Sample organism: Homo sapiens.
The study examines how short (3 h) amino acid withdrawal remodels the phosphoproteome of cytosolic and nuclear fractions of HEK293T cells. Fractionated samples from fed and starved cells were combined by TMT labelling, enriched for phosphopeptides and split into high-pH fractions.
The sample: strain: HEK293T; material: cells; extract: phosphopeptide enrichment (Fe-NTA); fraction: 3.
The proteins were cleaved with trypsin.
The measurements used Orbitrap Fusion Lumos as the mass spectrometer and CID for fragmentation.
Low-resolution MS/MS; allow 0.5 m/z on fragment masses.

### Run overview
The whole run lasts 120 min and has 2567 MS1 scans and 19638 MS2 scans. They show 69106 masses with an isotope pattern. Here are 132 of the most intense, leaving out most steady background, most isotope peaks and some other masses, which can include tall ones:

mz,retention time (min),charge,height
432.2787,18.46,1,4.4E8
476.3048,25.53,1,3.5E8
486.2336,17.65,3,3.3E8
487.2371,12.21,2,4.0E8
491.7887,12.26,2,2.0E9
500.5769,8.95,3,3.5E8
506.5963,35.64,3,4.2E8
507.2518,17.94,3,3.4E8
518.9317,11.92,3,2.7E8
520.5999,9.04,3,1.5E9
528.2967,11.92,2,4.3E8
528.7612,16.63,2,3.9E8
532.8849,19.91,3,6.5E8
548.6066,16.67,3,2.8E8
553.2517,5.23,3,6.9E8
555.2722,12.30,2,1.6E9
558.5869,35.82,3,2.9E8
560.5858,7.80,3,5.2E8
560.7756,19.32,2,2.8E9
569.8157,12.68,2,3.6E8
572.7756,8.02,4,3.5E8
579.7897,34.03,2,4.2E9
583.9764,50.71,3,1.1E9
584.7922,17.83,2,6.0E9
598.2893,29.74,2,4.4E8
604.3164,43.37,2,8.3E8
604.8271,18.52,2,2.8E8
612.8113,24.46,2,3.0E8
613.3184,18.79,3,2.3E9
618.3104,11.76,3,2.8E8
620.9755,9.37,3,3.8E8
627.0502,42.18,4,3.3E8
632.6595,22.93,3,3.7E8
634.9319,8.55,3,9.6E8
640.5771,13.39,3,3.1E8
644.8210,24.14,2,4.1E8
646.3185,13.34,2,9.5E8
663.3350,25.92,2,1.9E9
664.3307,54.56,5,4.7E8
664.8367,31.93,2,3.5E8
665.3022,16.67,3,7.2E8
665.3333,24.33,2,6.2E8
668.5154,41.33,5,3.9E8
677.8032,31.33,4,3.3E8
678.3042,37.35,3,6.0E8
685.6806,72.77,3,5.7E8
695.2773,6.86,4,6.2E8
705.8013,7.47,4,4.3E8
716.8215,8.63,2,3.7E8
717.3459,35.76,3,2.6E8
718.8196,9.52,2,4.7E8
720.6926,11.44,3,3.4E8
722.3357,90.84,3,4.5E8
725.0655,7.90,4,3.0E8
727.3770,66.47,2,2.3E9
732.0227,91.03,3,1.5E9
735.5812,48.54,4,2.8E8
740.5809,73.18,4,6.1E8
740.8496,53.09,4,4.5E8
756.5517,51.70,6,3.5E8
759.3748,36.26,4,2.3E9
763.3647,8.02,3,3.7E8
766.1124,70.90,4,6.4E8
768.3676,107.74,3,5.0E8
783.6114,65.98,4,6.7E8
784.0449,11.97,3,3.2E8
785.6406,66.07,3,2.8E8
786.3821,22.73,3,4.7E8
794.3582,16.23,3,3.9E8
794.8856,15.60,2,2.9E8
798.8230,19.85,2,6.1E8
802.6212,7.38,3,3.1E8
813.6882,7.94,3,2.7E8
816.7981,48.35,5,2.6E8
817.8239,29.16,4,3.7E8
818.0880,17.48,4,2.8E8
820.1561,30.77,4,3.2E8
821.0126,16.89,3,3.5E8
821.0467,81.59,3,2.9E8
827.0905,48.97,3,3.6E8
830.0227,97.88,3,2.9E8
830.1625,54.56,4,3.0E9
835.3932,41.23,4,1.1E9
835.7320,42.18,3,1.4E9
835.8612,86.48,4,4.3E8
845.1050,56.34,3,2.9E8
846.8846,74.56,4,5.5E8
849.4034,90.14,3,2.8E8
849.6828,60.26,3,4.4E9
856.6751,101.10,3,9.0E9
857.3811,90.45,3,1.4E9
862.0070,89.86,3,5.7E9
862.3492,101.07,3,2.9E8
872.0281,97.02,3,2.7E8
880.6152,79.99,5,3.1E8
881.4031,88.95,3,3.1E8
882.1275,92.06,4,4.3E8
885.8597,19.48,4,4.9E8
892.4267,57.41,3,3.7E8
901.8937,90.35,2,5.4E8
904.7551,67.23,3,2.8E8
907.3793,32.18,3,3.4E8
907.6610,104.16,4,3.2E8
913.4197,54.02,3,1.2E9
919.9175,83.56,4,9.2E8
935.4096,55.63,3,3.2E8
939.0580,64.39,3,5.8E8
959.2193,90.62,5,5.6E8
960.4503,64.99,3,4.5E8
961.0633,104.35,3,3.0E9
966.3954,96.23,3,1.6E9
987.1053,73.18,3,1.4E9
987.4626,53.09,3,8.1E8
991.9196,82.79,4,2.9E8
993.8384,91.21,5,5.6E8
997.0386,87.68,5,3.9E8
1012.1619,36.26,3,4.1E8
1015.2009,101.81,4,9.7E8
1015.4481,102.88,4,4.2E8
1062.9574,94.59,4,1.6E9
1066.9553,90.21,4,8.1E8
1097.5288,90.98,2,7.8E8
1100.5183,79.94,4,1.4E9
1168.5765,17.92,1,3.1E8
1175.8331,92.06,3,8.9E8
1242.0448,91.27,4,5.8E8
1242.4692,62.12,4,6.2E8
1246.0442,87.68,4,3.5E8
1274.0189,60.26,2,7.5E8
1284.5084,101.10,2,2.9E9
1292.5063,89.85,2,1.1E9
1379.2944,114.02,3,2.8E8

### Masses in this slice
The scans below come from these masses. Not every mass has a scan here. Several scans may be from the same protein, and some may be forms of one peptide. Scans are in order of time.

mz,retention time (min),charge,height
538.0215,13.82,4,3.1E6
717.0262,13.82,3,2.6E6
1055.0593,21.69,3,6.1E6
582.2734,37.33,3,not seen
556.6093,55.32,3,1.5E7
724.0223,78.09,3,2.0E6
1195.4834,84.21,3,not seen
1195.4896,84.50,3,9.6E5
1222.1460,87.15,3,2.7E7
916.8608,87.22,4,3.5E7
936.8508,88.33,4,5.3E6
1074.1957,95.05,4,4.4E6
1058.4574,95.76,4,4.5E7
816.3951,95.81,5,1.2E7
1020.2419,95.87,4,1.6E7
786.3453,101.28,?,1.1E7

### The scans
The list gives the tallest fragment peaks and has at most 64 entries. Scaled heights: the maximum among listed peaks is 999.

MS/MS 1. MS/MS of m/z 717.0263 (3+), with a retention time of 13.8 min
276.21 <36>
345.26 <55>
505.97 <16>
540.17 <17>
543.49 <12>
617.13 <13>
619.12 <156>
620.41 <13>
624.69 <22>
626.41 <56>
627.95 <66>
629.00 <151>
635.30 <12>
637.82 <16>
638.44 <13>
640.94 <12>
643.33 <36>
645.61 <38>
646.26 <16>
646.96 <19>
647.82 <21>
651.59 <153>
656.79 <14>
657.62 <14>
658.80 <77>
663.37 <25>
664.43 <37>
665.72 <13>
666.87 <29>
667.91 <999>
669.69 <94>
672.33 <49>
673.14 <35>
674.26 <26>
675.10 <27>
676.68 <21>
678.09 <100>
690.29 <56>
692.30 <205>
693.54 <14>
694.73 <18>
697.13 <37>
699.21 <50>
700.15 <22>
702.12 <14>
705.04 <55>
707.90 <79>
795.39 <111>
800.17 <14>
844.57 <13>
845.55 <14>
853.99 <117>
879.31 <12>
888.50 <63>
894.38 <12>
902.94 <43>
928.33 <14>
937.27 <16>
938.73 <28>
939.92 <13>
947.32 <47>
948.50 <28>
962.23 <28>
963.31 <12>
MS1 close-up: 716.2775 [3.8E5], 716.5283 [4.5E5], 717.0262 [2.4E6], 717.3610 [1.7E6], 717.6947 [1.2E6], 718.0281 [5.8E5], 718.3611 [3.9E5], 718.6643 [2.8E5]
Call: (tmt)-DPTHDVK(tmt)T(ph)PNTETR
Est. probability: 95%
Alternative assignments: nothing close
Protein: Cytoskeleton-associated protein 2 (CKAP2, Q8WWK9)
Identified fragments: y(2) at 276.21 | y(9)^2 at 678.09 | y(13)^2 at 902.94 | b(1) at 345.26 | b(5) at 795.39 | y(9)-NH3^2 at 669.69 | y(13)-H3PO4^2 at 853.99 | b(8)-H3PO4^2 at 667.91 | b(12)-H3PO4^2 at 888.50

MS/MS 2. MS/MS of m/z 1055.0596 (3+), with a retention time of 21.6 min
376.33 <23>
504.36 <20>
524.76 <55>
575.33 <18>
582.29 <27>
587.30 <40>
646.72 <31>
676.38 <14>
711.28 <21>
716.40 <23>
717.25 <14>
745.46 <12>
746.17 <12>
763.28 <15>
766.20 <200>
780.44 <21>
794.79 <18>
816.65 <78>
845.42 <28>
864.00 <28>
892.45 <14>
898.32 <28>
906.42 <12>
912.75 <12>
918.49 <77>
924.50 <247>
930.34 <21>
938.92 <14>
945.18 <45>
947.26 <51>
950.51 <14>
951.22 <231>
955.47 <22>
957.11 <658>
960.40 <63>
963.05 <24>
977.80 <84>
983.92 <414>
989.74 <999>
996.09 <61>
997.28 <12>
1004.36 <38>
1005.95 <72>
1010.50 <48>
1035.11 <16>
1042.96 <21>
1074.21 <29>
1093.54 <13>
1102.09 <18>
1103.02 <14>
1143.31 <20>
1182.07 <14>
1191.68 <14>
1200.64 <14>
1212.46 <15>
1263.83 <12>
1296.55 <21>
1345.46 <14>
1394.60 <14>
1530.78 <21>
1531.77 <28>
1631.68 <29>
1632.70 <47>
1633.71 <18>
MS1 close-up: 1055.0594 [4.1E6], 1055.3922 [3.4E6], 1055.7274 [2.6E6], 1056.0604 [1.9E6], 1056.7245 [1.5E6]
Call: (tmt)-ELDEEDNS(ph)S(ph)S(ph)S(ph)EEDRESTAQK(tmt)
Est. probability: 90%
Alternative assignments: nothing close
Protein: Formin-binding protein 4 (FNBP4, Q8N3X1)
Identified fragments: y(1) at 376.33 | y(2) at 504.36 | y(8)^2 at 582.29 | y(9)^2 at 646.72 | y(10)^2 at 711.28 | y(17)^3 at 816.65 | b(3) at 587.30 | b(4) at 716.40 | b(5) at 845.42 | b(6) at 960.40 | b(4) iso1 at 717.25

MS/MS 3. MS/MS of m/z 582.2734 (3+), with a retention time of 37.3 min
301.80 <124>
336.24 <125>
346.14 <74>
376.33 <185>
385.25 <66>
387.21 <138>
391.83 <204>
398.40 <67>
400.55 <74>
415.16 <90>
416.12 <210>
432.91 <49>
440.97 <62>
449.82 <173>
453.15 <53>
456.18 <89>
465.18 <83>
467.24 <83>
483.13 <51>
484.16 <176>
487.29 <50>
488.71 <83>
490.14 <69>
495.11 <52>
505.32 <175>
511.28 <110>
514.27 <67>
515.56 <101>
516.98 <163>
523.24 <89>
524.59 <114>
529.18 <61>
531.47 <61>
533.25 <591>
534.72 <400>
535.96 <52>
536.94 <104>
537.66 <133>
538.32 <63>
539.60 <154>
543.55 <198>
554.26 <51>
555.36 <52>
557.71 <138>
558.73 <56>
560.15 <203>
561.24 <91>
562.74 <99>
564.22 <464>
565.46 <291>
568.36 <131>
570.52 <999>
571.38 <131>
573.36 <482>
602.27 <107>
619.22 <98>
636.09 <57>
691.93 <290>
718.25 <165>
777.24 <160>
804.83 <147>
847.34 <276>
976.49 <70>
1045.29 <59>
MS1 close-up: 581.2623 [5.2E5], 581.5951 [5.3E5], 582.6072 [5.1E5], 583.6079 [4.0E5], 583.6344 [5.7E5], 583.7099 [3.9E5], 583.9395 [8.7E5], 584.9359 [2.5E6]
Call: (tmt)-EMEVEES(ph)PEK(tmt)
Est. probability: 99%
Alternative assignments: nothing close
Protein: Formin-binding protein 4 (FNBP4, Q8N3X1)
Identified fragments: y(1) at 376.33 | y(2) at 505.32 | y(3) at 602.27 | y(3)^2 at 301.80 | y(4)^2 at 385.25 | y(5)^2 at 449.82 | y(6)^2 at 514.27 | y(7)^2 at 564.22 | b(2) at 490.14 | b(3) at 619.22 | b(4) at 718.25 | b(5) at 847.34 | b(6) at 976.49 | b(6)^2 at 488.71 | y(2)-H2O at 487.29 | y(6)-H3PO4^2 at 465.18 | b(7)-H3PO4^2 at 523.24

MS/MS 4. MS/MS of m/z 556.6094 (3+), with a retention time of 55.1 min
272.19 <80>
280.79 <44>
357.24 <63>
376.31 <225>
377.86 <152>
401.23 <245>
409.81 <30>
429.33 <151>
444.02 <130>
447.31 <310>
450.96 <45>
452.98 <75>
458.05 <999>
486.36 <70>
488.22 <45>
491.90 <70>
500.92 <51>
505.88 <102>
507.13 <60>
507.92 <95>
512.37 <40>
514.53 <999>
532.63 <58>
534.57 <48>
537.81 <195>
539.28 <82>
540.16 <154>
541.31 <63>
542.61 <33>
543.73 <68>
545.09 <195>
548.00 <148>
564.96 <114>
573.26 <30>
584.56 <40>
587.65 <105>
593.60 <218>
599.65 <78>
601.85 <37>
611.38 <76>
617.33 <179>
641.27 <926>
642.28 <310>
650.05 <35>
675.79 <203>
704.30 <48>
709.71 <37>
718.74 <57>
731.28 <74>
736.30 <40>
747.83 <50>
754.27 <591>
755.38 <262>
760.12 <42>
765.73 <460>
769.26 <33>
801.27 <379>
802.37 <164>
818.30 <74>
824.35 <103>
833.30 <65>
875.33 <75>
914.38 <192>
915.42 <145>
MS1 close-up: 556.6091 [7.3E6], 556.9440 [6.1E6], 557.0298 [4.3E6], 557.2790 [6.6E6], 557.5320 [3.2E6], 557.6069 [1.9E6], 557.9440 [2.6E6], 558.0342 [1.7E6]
Call: (tmt)-DIDNNLITST(ph)PR
Est. probability: 60%
Alternative assignments: (tmt)-DIDNNLITS(ph)TPR - 35%
These differ only in where the modification sits.
Protein: CTD small phosphatase-like protein 2 (CTDSPL2, Q05D32)
Identified fragments (best match): y(4) at 540.16 | y(5) at 641.27 | y(6) at 754.27 | y(6)^2 at 377.86 | y(9)^2 at 548.00 | b(3) at 573.26 | b(5) at 801.27 | b(5)^2 at 401.23 | b(6) at 914.38 | b(7)^2 at 514.53 | b(8)^2 at 564.96 | y(6)-H2O at 736.30 | y(9)-H2O^2 at 539.28 | b(6)^2 or b(2) at 458.05 | y(4) iso1 at 541.31 | y(5) iso1 at 642.28 | y(6) iso1 at 755.38 | b(5) iso1 at 802.37 | b(6) iso1 at 915.42

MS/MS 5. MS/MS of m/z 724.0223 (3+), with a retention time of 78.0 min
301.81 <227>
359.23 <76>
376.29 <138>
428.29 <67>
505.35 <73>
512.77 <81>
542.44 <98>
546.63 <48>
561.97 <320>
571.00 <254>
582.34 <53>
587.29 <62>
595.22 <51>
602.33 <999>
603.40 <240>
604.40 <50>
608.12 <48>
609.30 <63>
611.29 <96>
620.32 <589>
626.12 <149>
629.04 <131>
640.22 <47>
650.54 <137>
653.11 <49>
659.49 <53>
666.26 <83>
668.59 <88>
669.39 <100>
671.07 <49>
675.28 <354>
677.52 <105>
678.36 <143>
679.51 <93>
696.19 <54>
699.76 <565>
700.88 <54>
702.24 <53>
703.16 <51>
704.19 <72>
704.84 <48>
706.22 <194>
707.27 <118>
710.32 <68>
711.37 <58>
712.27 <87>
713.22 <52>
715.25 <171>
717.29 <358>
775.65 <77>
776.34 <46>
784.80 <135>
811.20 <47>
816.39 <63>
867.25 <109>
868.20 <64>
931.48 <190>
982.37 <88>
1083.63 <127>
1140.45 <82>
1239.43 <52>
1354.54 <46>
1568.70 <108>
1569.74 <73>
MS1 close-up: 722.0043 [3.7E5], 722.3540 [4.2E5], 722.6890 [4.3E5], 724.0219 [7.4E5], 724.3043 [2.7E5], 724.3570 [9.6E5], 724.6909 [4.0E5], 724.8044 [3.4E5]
Call: (tmt)-EVS(ph)IEDTGVDVDPEK(tmt)
Est. probability: 99%
Alternative assignments: nothing close
Protein: Cytoskeleton-associated protein 2 (CKAP2, Q8WWK9)
Identified fragments: y(1) at 376.29 | y(2) at 505.35 | y(3) at 602.33 | y(3)^2 at 301.81 | y(4) at 717.29 | y(5) at 816.39 | y(6) at 931.48 | b(5) at 867.25 | b(6) at 982.37 | b(7)^2 at 542.44 | b(8) at 1140.45 | b(8)^2 at 571.00 | b(9) at 1239.43 | b(9)^2 at 620.32 | b(10) at 1354.54 | b(12) at 1568.70 | b(12)^2 at 784.80 | b(4)-H3PO4 at 640.22 | b(8)-H2O^2 at 561.97 | b(9)-H2O^2 at 611.29 | b(10)-H3PO4^2 at 629.04 | a(4) at 710.32 | y(3) iso1 at 603.40 | b(5) iso1 at 868.20 | b(12) iso1 at 1569.74

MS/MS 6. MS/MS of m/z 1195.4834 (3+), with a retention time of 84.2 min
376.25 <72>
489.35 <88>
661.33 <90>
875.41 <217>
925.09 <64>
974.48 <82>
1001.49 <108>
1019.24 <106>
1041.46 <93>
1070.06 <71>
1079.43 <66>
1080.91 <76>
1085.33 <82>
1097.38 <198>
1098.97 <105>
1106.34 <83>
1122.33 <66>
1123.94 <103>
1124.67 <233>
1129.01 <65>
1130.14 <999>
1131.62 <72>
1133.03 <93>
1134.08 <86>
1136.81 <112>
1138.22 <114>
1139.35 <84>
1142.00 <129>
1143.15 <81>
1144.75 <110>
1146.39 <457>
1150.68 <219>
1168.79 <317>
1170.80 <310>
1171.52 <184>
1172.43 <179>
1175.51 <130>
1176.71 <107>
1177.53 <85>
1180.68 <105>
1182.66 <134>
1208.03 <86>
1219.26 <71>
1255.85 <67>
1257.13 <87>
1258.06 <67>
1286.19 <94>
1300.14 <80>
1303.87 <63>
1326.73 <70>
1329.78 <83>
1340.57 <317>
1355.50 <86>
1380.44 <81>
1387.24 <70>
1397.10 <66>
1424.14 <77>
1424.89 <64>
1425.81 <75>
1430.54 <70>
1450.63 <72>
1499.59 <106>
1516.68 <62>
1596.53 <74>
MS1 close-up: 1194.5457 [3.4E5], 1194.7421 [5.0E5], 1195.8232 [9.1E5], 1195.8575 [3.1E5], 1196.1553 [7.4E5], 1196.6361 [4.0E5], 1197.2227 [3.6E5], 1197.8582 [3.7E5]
Call: (tmt)-VTETEDDSDS(ph)DS(ph)DDDEDDVHVTIGDIK(tmt)
Est. probability: 55%
Alternative assignments: (tmt)-VTETEDDS(ph)DSDS(ph)DDDEDDVHVTIGDIK(tmt) - 15%
These differ only in where the modification sits.
Protein: Pre-mRNA 3'-end-processing factor FIP1 (FIP1L1, Q6UN15), if the peptide is right
Identified fragments (best match): y(1) at 376.25 | y(2) at 489.35 | y(4) at 661.33 | y(6) at 875.41 | y(7) at 974.48 | y(16)^2 at 1041.46 | y(17)^2 at 1098.97 | y(18)^2 at 1182.66 | y(21)^2 at 1340.57 | b(8) at 1106.34 | b(17)^2 at 1130.14 | b(21)^2 at 1355.50 | b(7)-H2O at 1001.49 | b(20)-H3PO4^2 at 1257.13 | b(22)-H2O^2 at 1397.10 | b(25)-H3PO4^2 at 1499.59

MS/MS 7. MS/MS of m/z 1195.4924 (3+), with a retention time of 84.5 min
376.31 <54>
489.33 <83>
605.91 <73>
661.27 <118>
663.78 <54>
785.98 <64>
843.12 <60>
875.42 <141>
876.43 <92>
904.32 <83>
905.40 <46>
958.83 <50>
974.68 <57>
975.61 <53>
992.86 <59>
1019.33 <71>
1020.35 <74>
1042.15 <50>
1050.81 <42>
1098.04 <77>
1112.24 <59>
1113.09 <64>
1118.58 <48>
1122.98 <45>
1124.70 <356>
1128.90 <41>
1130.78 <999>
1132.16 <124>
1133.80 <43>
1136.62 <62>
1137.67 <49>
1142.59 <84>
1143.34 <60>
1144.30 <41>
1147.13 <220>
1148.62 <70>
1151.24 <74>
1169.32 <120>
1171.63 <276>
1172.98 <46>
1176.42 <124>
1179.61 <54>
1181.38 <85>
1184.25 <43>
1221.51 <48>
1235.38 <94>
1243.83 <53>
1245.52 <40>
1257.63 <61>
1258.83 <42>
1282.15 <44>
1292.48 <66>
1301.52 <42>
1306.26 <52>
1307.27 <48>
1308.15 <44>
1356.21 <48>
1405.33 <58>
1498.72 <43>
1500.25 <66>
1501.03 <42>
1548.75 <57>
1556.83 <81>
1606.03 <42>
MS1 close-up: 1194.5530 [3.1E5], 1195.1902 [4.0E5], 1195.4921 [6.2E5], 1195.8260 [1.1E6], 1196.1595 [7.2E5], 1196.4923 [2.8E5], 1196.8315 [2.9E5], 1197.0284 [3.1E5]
Call: (tmt)-VTETEDDS(ph)DSDS(ph)DDDEDDVHVTIGDIK(tmt)
Est. probability: 50%
Alternative assignments: (tmt)-VTETEDDSDS(ph)DS(ph)DDDEDDVHVTIGDIK(tmt) - 25%; (tmt)-VTETEDDS(ph)DS(ph)DSDDDEDDVHVTIGDIK(tmt) - 15%
These differ only in where the modification sits.
Protein: Pre-mRNA 3'-end-processing factor FIP1 (FIP1L1, Q6UN15)
Identified fragments (best match): y(1) at 376.31 | y(2) at 489.33 | y(4) at 661.27 | y(6) at 875.42 | y(9)^2 at 605.91 | y(18)^2 at 1142.59 | b(6) at 904.32 | b(7) at 1019.33 | b(9) at 1301.52 | b(17)^2 at 1130.78 | b(8)-NH3 at 1169.32 | y(6) iso1 at 876.43 | b(6) iso1 at 905.40

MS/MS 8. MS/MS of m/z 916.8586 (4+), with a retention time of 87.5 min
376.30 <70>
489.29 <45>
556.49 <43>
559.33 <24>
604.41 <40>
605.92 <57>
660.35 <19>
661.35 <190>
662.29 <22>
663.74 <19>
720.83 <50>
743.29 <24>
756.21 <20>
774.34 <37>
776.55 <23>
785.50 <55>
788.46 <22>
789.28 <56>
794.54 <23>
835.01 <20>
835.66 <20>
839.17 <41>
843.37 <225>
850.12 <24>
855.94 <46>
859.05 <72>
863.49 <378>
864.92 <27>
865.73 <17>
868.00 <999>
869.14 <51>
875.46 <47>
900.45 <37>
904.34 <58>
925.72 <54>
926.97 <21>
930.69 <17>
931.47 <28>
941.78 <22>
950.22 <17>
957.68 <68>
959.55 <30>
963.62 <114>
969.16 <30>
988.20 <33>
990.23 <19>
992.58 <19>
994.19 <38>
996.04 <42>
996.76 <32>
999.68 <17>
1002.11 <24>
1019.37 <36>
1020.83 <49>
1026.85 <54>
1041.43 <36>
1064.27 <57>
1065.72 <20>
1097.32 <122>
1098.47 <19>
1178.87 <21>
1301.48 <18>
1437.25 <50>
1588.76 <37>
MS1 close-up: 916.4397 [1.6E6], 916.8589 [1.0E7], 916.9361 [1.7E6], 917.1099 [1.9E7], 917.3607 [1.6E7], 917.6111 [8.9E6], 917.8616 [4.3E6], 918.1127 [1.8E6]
Call: (tmt)-VTETEDDS(ph)DS(ph)DS(ph)DDDEDDVHVTIGDIK(tmt)
Est. probability: 95%
Alternative assignments: nothing close
Protein: Pre-mRNA 3'-end-processing factor FIP1 (FIP1L1, Q6UN15)
Identified fragments: y(1) at 376.30 | y(2) at 489.29 | y(3) at 604.41 | y(4) at 661.35 | y(5) at 774.34 | y(6) at 875.46 | y(9)^2 at 605.92 | y(11)^2 at 720.83 | y(12)^2 at 785.50 | y(13)^2 at 843.37 | y(14)^2 at 900.45 | y(16)^2 at 1041.43 | b(3) at 559.33 | b(4) at 660.35 | b(5) at 789.28 | b(6) at 904.34 | b(7) at 1019.37 | b(9) at 1301.48 | b(14)-H3PO4^2 at 941.78 | b(18)-H3PO4^2 at 1178.87 | y(4) iso1 at 662.29

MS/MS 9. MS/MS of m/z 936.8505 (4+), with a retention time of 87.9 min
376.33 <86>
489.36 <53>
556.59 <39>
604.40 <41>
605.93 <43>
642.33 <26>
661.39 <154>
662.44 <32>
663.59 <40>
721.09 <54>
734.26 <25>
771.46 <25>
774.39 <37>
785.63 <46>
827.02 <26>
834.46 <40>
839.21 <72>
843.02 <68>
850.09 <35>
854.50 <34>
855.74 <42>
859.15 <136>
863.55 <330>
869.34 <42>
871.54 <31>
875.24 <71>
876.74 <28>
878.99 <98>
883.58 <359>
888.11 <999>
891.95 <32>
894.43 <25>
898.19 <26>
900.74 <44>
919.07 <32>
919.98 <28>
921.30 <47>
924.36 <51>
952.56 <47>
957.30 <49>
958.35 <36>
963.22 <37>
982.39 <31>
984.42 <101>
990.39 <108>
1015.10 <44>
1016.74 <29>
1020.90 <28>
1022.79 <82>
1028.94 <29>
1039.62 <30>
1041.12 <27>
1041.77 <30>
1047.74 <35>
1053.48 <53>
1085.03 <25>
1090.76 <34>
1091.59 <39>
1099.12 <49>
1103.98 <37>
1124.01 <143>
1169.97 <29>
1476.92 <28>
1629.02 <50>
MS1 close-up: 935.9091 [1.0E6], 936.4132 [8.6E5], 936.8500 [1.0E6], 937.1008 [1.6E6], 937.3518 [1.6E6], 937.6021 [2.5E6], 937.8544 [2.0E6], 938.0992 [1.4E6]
Compared with scan 8, this peptide measures about 79.97 Da heavier. The peaks in common include scan 8's y(1), y(2), y(3), y(4), y(5), y(9)^2 and y(13)^2. Moved by the same mass: that scan's b(5) to 869.34, b(6) to 984.42.
Call: (tmt)-VT(ph)ETEDDS(ph)DS(ph)DS(ph)DDDEDDVHVTIGDIK(tmt)
Est. probability: 50%
Alternative assignments: (tmt)-VTET(ph)EDDS(ph)DS(ph)DS(ph)DDDEDDVHVTIGDIK(tmt) - 45%
These differ only in where the modification sits.
Protein: Pre-mRNA 3'-end-processing factor FIP1 (FIP1L1, Q6UN15)
Identified fragments (best match): y(1) at 376.33 | y(2) at 489.36 | y(3) at 604.40 | y(4) at 661.39 | y(5) at 774.39 | y(9)^2 at 605.93 | y(13)^2 at 843.02 | y(17)^2 at 1099.12 | b(5) at 869.34 | b(6) at 984.42 | b(4)-H3PO4 at 642.33 | b(5)-H3PO4 at 771.46 | b(13)-H3PO4^2 at 924.36 | b(16)-H3PO4^2 at 1103.98 | y(4) iso1 at 662.44

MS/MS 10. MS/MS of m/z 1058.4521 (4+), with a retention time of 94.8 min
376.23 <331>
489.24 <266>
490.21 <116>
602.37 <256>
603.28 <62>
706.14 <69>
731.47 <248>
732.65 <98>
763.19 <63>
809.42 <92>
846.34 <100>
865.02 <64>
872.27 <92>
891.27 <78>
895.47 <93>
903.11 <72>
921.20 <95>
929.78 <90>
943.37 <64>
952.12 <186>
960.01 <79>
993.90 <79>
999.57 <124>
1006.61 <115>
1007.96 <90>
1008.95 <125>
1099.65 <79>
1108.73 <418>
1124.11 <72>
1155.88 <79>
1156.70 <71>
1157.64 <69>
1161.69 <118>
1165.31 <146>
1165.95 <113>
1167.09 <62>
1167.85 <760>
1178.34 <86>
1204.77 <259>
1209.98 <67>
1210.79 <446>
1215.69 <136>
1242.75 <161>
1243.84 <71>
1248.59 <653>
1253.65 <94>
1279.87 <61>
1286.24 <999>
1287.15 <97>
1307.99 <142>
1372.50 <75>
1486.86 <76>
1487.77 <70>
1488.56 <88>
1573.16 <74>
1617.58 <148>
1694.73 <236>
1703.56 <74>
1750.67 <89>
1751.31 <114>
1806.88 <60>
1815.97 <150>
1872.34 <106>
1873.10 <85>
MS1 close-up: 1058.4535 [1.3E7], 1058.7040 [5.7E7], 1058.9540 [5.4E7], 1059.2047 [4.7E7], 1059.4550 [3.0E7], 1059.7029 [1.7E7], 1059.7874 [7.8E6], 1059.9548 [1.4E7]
Call: (tmt)-ISRTDSFSSM(ox)TSDSDTTS(ph)PTGQQPS(ph)DAFPEDSSK(tmt)
Est. probability: 10%
Alternative assignments: (tmt)-ISRTDSFSSM(ox)TSDSDTTS(ph)PTGQQPSDAFPEDSS(ph)K(tmt) - 10%; (tmt)-ISRTDSFSSM(ox)TSDSDTTS(ph)PTGQQPSDAFPEDS(ph)SK(tmt) - 5%
These differ only in where the modification sits.
Protein: Rho GTPase-activating protein 25 (ARHGAP25, P42331), if the peptide is right
Identified fragments (best match): y(1) at 376.23 | y(6) at 891.27 | y(11) at 1488.56 | y(15)^2 at 952.12 | y(20)^2 at 1242.75 | y(21)^2 at 1286.24 | b(9) at 1210.79 | b(19)^2 at 1165.31 | b(20)^2 at 1215.69 | b(22)^2 at 1307.99 | b(23)^2 at 1372.50 | y(15)-H3PO4^2 at 903.11

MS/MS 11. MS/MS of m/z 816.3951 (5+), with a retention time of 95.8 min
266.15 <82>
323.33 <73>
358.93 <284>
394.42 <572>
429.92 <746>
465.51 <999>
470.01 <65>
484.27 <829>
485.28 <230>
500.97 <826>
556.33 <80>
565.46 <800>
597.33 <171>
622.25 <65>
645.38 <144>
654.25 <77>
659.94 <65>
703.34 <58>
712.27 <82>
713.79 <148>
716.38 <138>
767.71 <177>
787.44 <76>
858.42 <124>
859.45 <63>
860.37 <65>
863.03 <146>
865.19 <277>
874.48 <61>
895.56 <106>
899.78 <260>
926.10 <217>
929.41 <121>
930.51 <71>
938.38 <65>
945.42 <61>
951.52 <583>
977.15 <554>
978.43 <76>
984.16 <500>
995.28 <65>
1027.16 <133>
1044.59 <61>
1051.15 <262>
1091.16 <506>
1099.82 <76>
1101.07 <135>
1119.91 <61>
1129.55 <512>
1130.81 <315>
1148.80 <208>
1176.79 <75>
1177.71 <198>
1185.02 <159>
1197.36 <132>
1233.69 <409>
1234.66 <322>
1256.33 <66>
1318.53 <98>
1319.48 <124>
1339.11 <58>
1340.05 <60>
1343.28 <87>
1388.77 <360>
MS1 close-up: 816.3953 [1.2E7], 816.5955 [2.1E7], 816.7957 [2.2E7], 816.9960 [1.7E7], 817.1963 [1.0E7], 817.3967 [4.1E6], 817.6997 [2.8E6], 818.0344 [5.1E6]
Call: (tmt)-TAATAAAAAAEPPAPPPPPPPEEDPEQDS(ph)GPEDLPLVR
Est. probability: 90%
Alternative assignments: nothing close
Protein: Retinoblastoma-associated protein (RB1, P06400)
Identified fragments: y(4) at 484.27 | y(5) at 597.33 | y(6) at 712.27 | y(8)^2 at 470.01 | y(12)^2 at 703.34 | y(20)^2 at 1148.80 | y(21)^2 at 1197.36 | b(5) at 645.38 | b(6) at 716.38 | b(6)^2 at 358.93 | b(7) at 787.44 | b(7)^2 at 394.42 | b(8) at 858.42 | b(8)^2 at 429.92 | b(9) at 929.41 | b(10)^2 at 500.97 | b(11) at 1129.55 | b(11)^2 at 565.46 | y(9)-NH3 at 978.43 | y(12)-H3PO4^2 at 654.25 | y(19)-H3PO4^2 at 1051.15 | b(4)-H2O at 556.33 | y(13)^2 or y(14)-H3PO4^2 at 767.71 | y(4) iso1 at 485.28 | b(8) iso1 at 859.45 | b(9) iso1 at 930.51

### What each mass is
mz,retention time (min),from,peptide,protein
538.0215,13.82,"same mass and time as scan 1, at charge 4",(tmt)-DPTHDVK(tmt)T(ph)PNTETR,CKAP2
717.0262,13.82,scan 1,(tmt)-DPTHDVK(tmt)T(ph)PNTETR,CKAP2
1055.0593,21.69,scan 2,(tmt)-ELDEEDNS(ph)S(ph)S(ph)S(ph)EEDRESTAQK(tmt),FNBP4
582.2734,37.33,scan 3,(tmt)-EMEVEES(ph)PEK(tmt),FNBP4
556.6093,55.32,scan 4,(tmt)-DIDNNLITST(ph)PR (site uncertain),CTDSPL2
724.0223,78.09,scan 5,(tmt)-EVS(ph)IEDTGVDVDPEK(tmt),CKAP2
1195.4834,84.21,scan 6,(tmt)-VTETEDDSDS(ph)DS(ph)DDDEDDVHVTIGDIK(tmt) (uncertain),"FIP1L1, if the peptide is right"
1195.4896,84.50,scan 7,(tmt)-VTETEDDS(ph)DSDS(ph)DDDEDDVHVTIGDIK(tmt) (site uncertain),FIP1L1
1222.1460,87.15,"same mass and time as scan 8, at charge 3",(tmt)-VTETEDDS(ph)DS(ph)DS(ph)DDDEDDVHVTIGDIK(tmt),FIP1L1
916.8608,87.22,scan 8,(tmt)-VTETEDDS(ph)DS(ph)DS(ph)DDDEDDVHVTIGDIK(tmt),FIP1L1
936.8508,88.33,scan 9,(tmt)-VT(ph)ETEDDS(ph)DS(ph)DS(ph)DDDEDDVHVTIGDIK(tmt) (site uncertain),FIP1L1
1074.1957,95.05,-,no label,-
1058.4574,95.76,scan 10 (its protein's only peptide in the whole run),(tmt)-ISRTDSFSSM(ox)TSDSDTTS(ph)PTGQQPS(ph)DAFPEDSSK(tmt) (only a guess),"ARHGAP25, if the peptide is right (rests on one peptide)"
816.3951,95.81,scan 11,(tmt)-TAATAAAAAAEPPAPPPPPPPEEDPEQDS(ph)GPEDLPLVR,RB1
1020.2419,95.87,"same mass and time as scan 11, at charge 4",(tmt)-TAATAAAAAAEPPAPPPPPPPEEDPEQDS(ph)GPEDLPLVR,RB1
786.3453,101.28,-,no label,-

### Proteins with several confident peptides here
- Scans 1 and 5: 2 peptides of Cytoskeleton-associated protein 2 (CKAP2, Q8WWK9). These scans cover residues 532-546 and 572-585 of its 683 residues.
- Scans 2 and 3: 2 peptides of Formin-binding protein 4 (FNBP4, Q8N3X1). These scans cover residues 502-511 and 956-976 of its 1017 residues.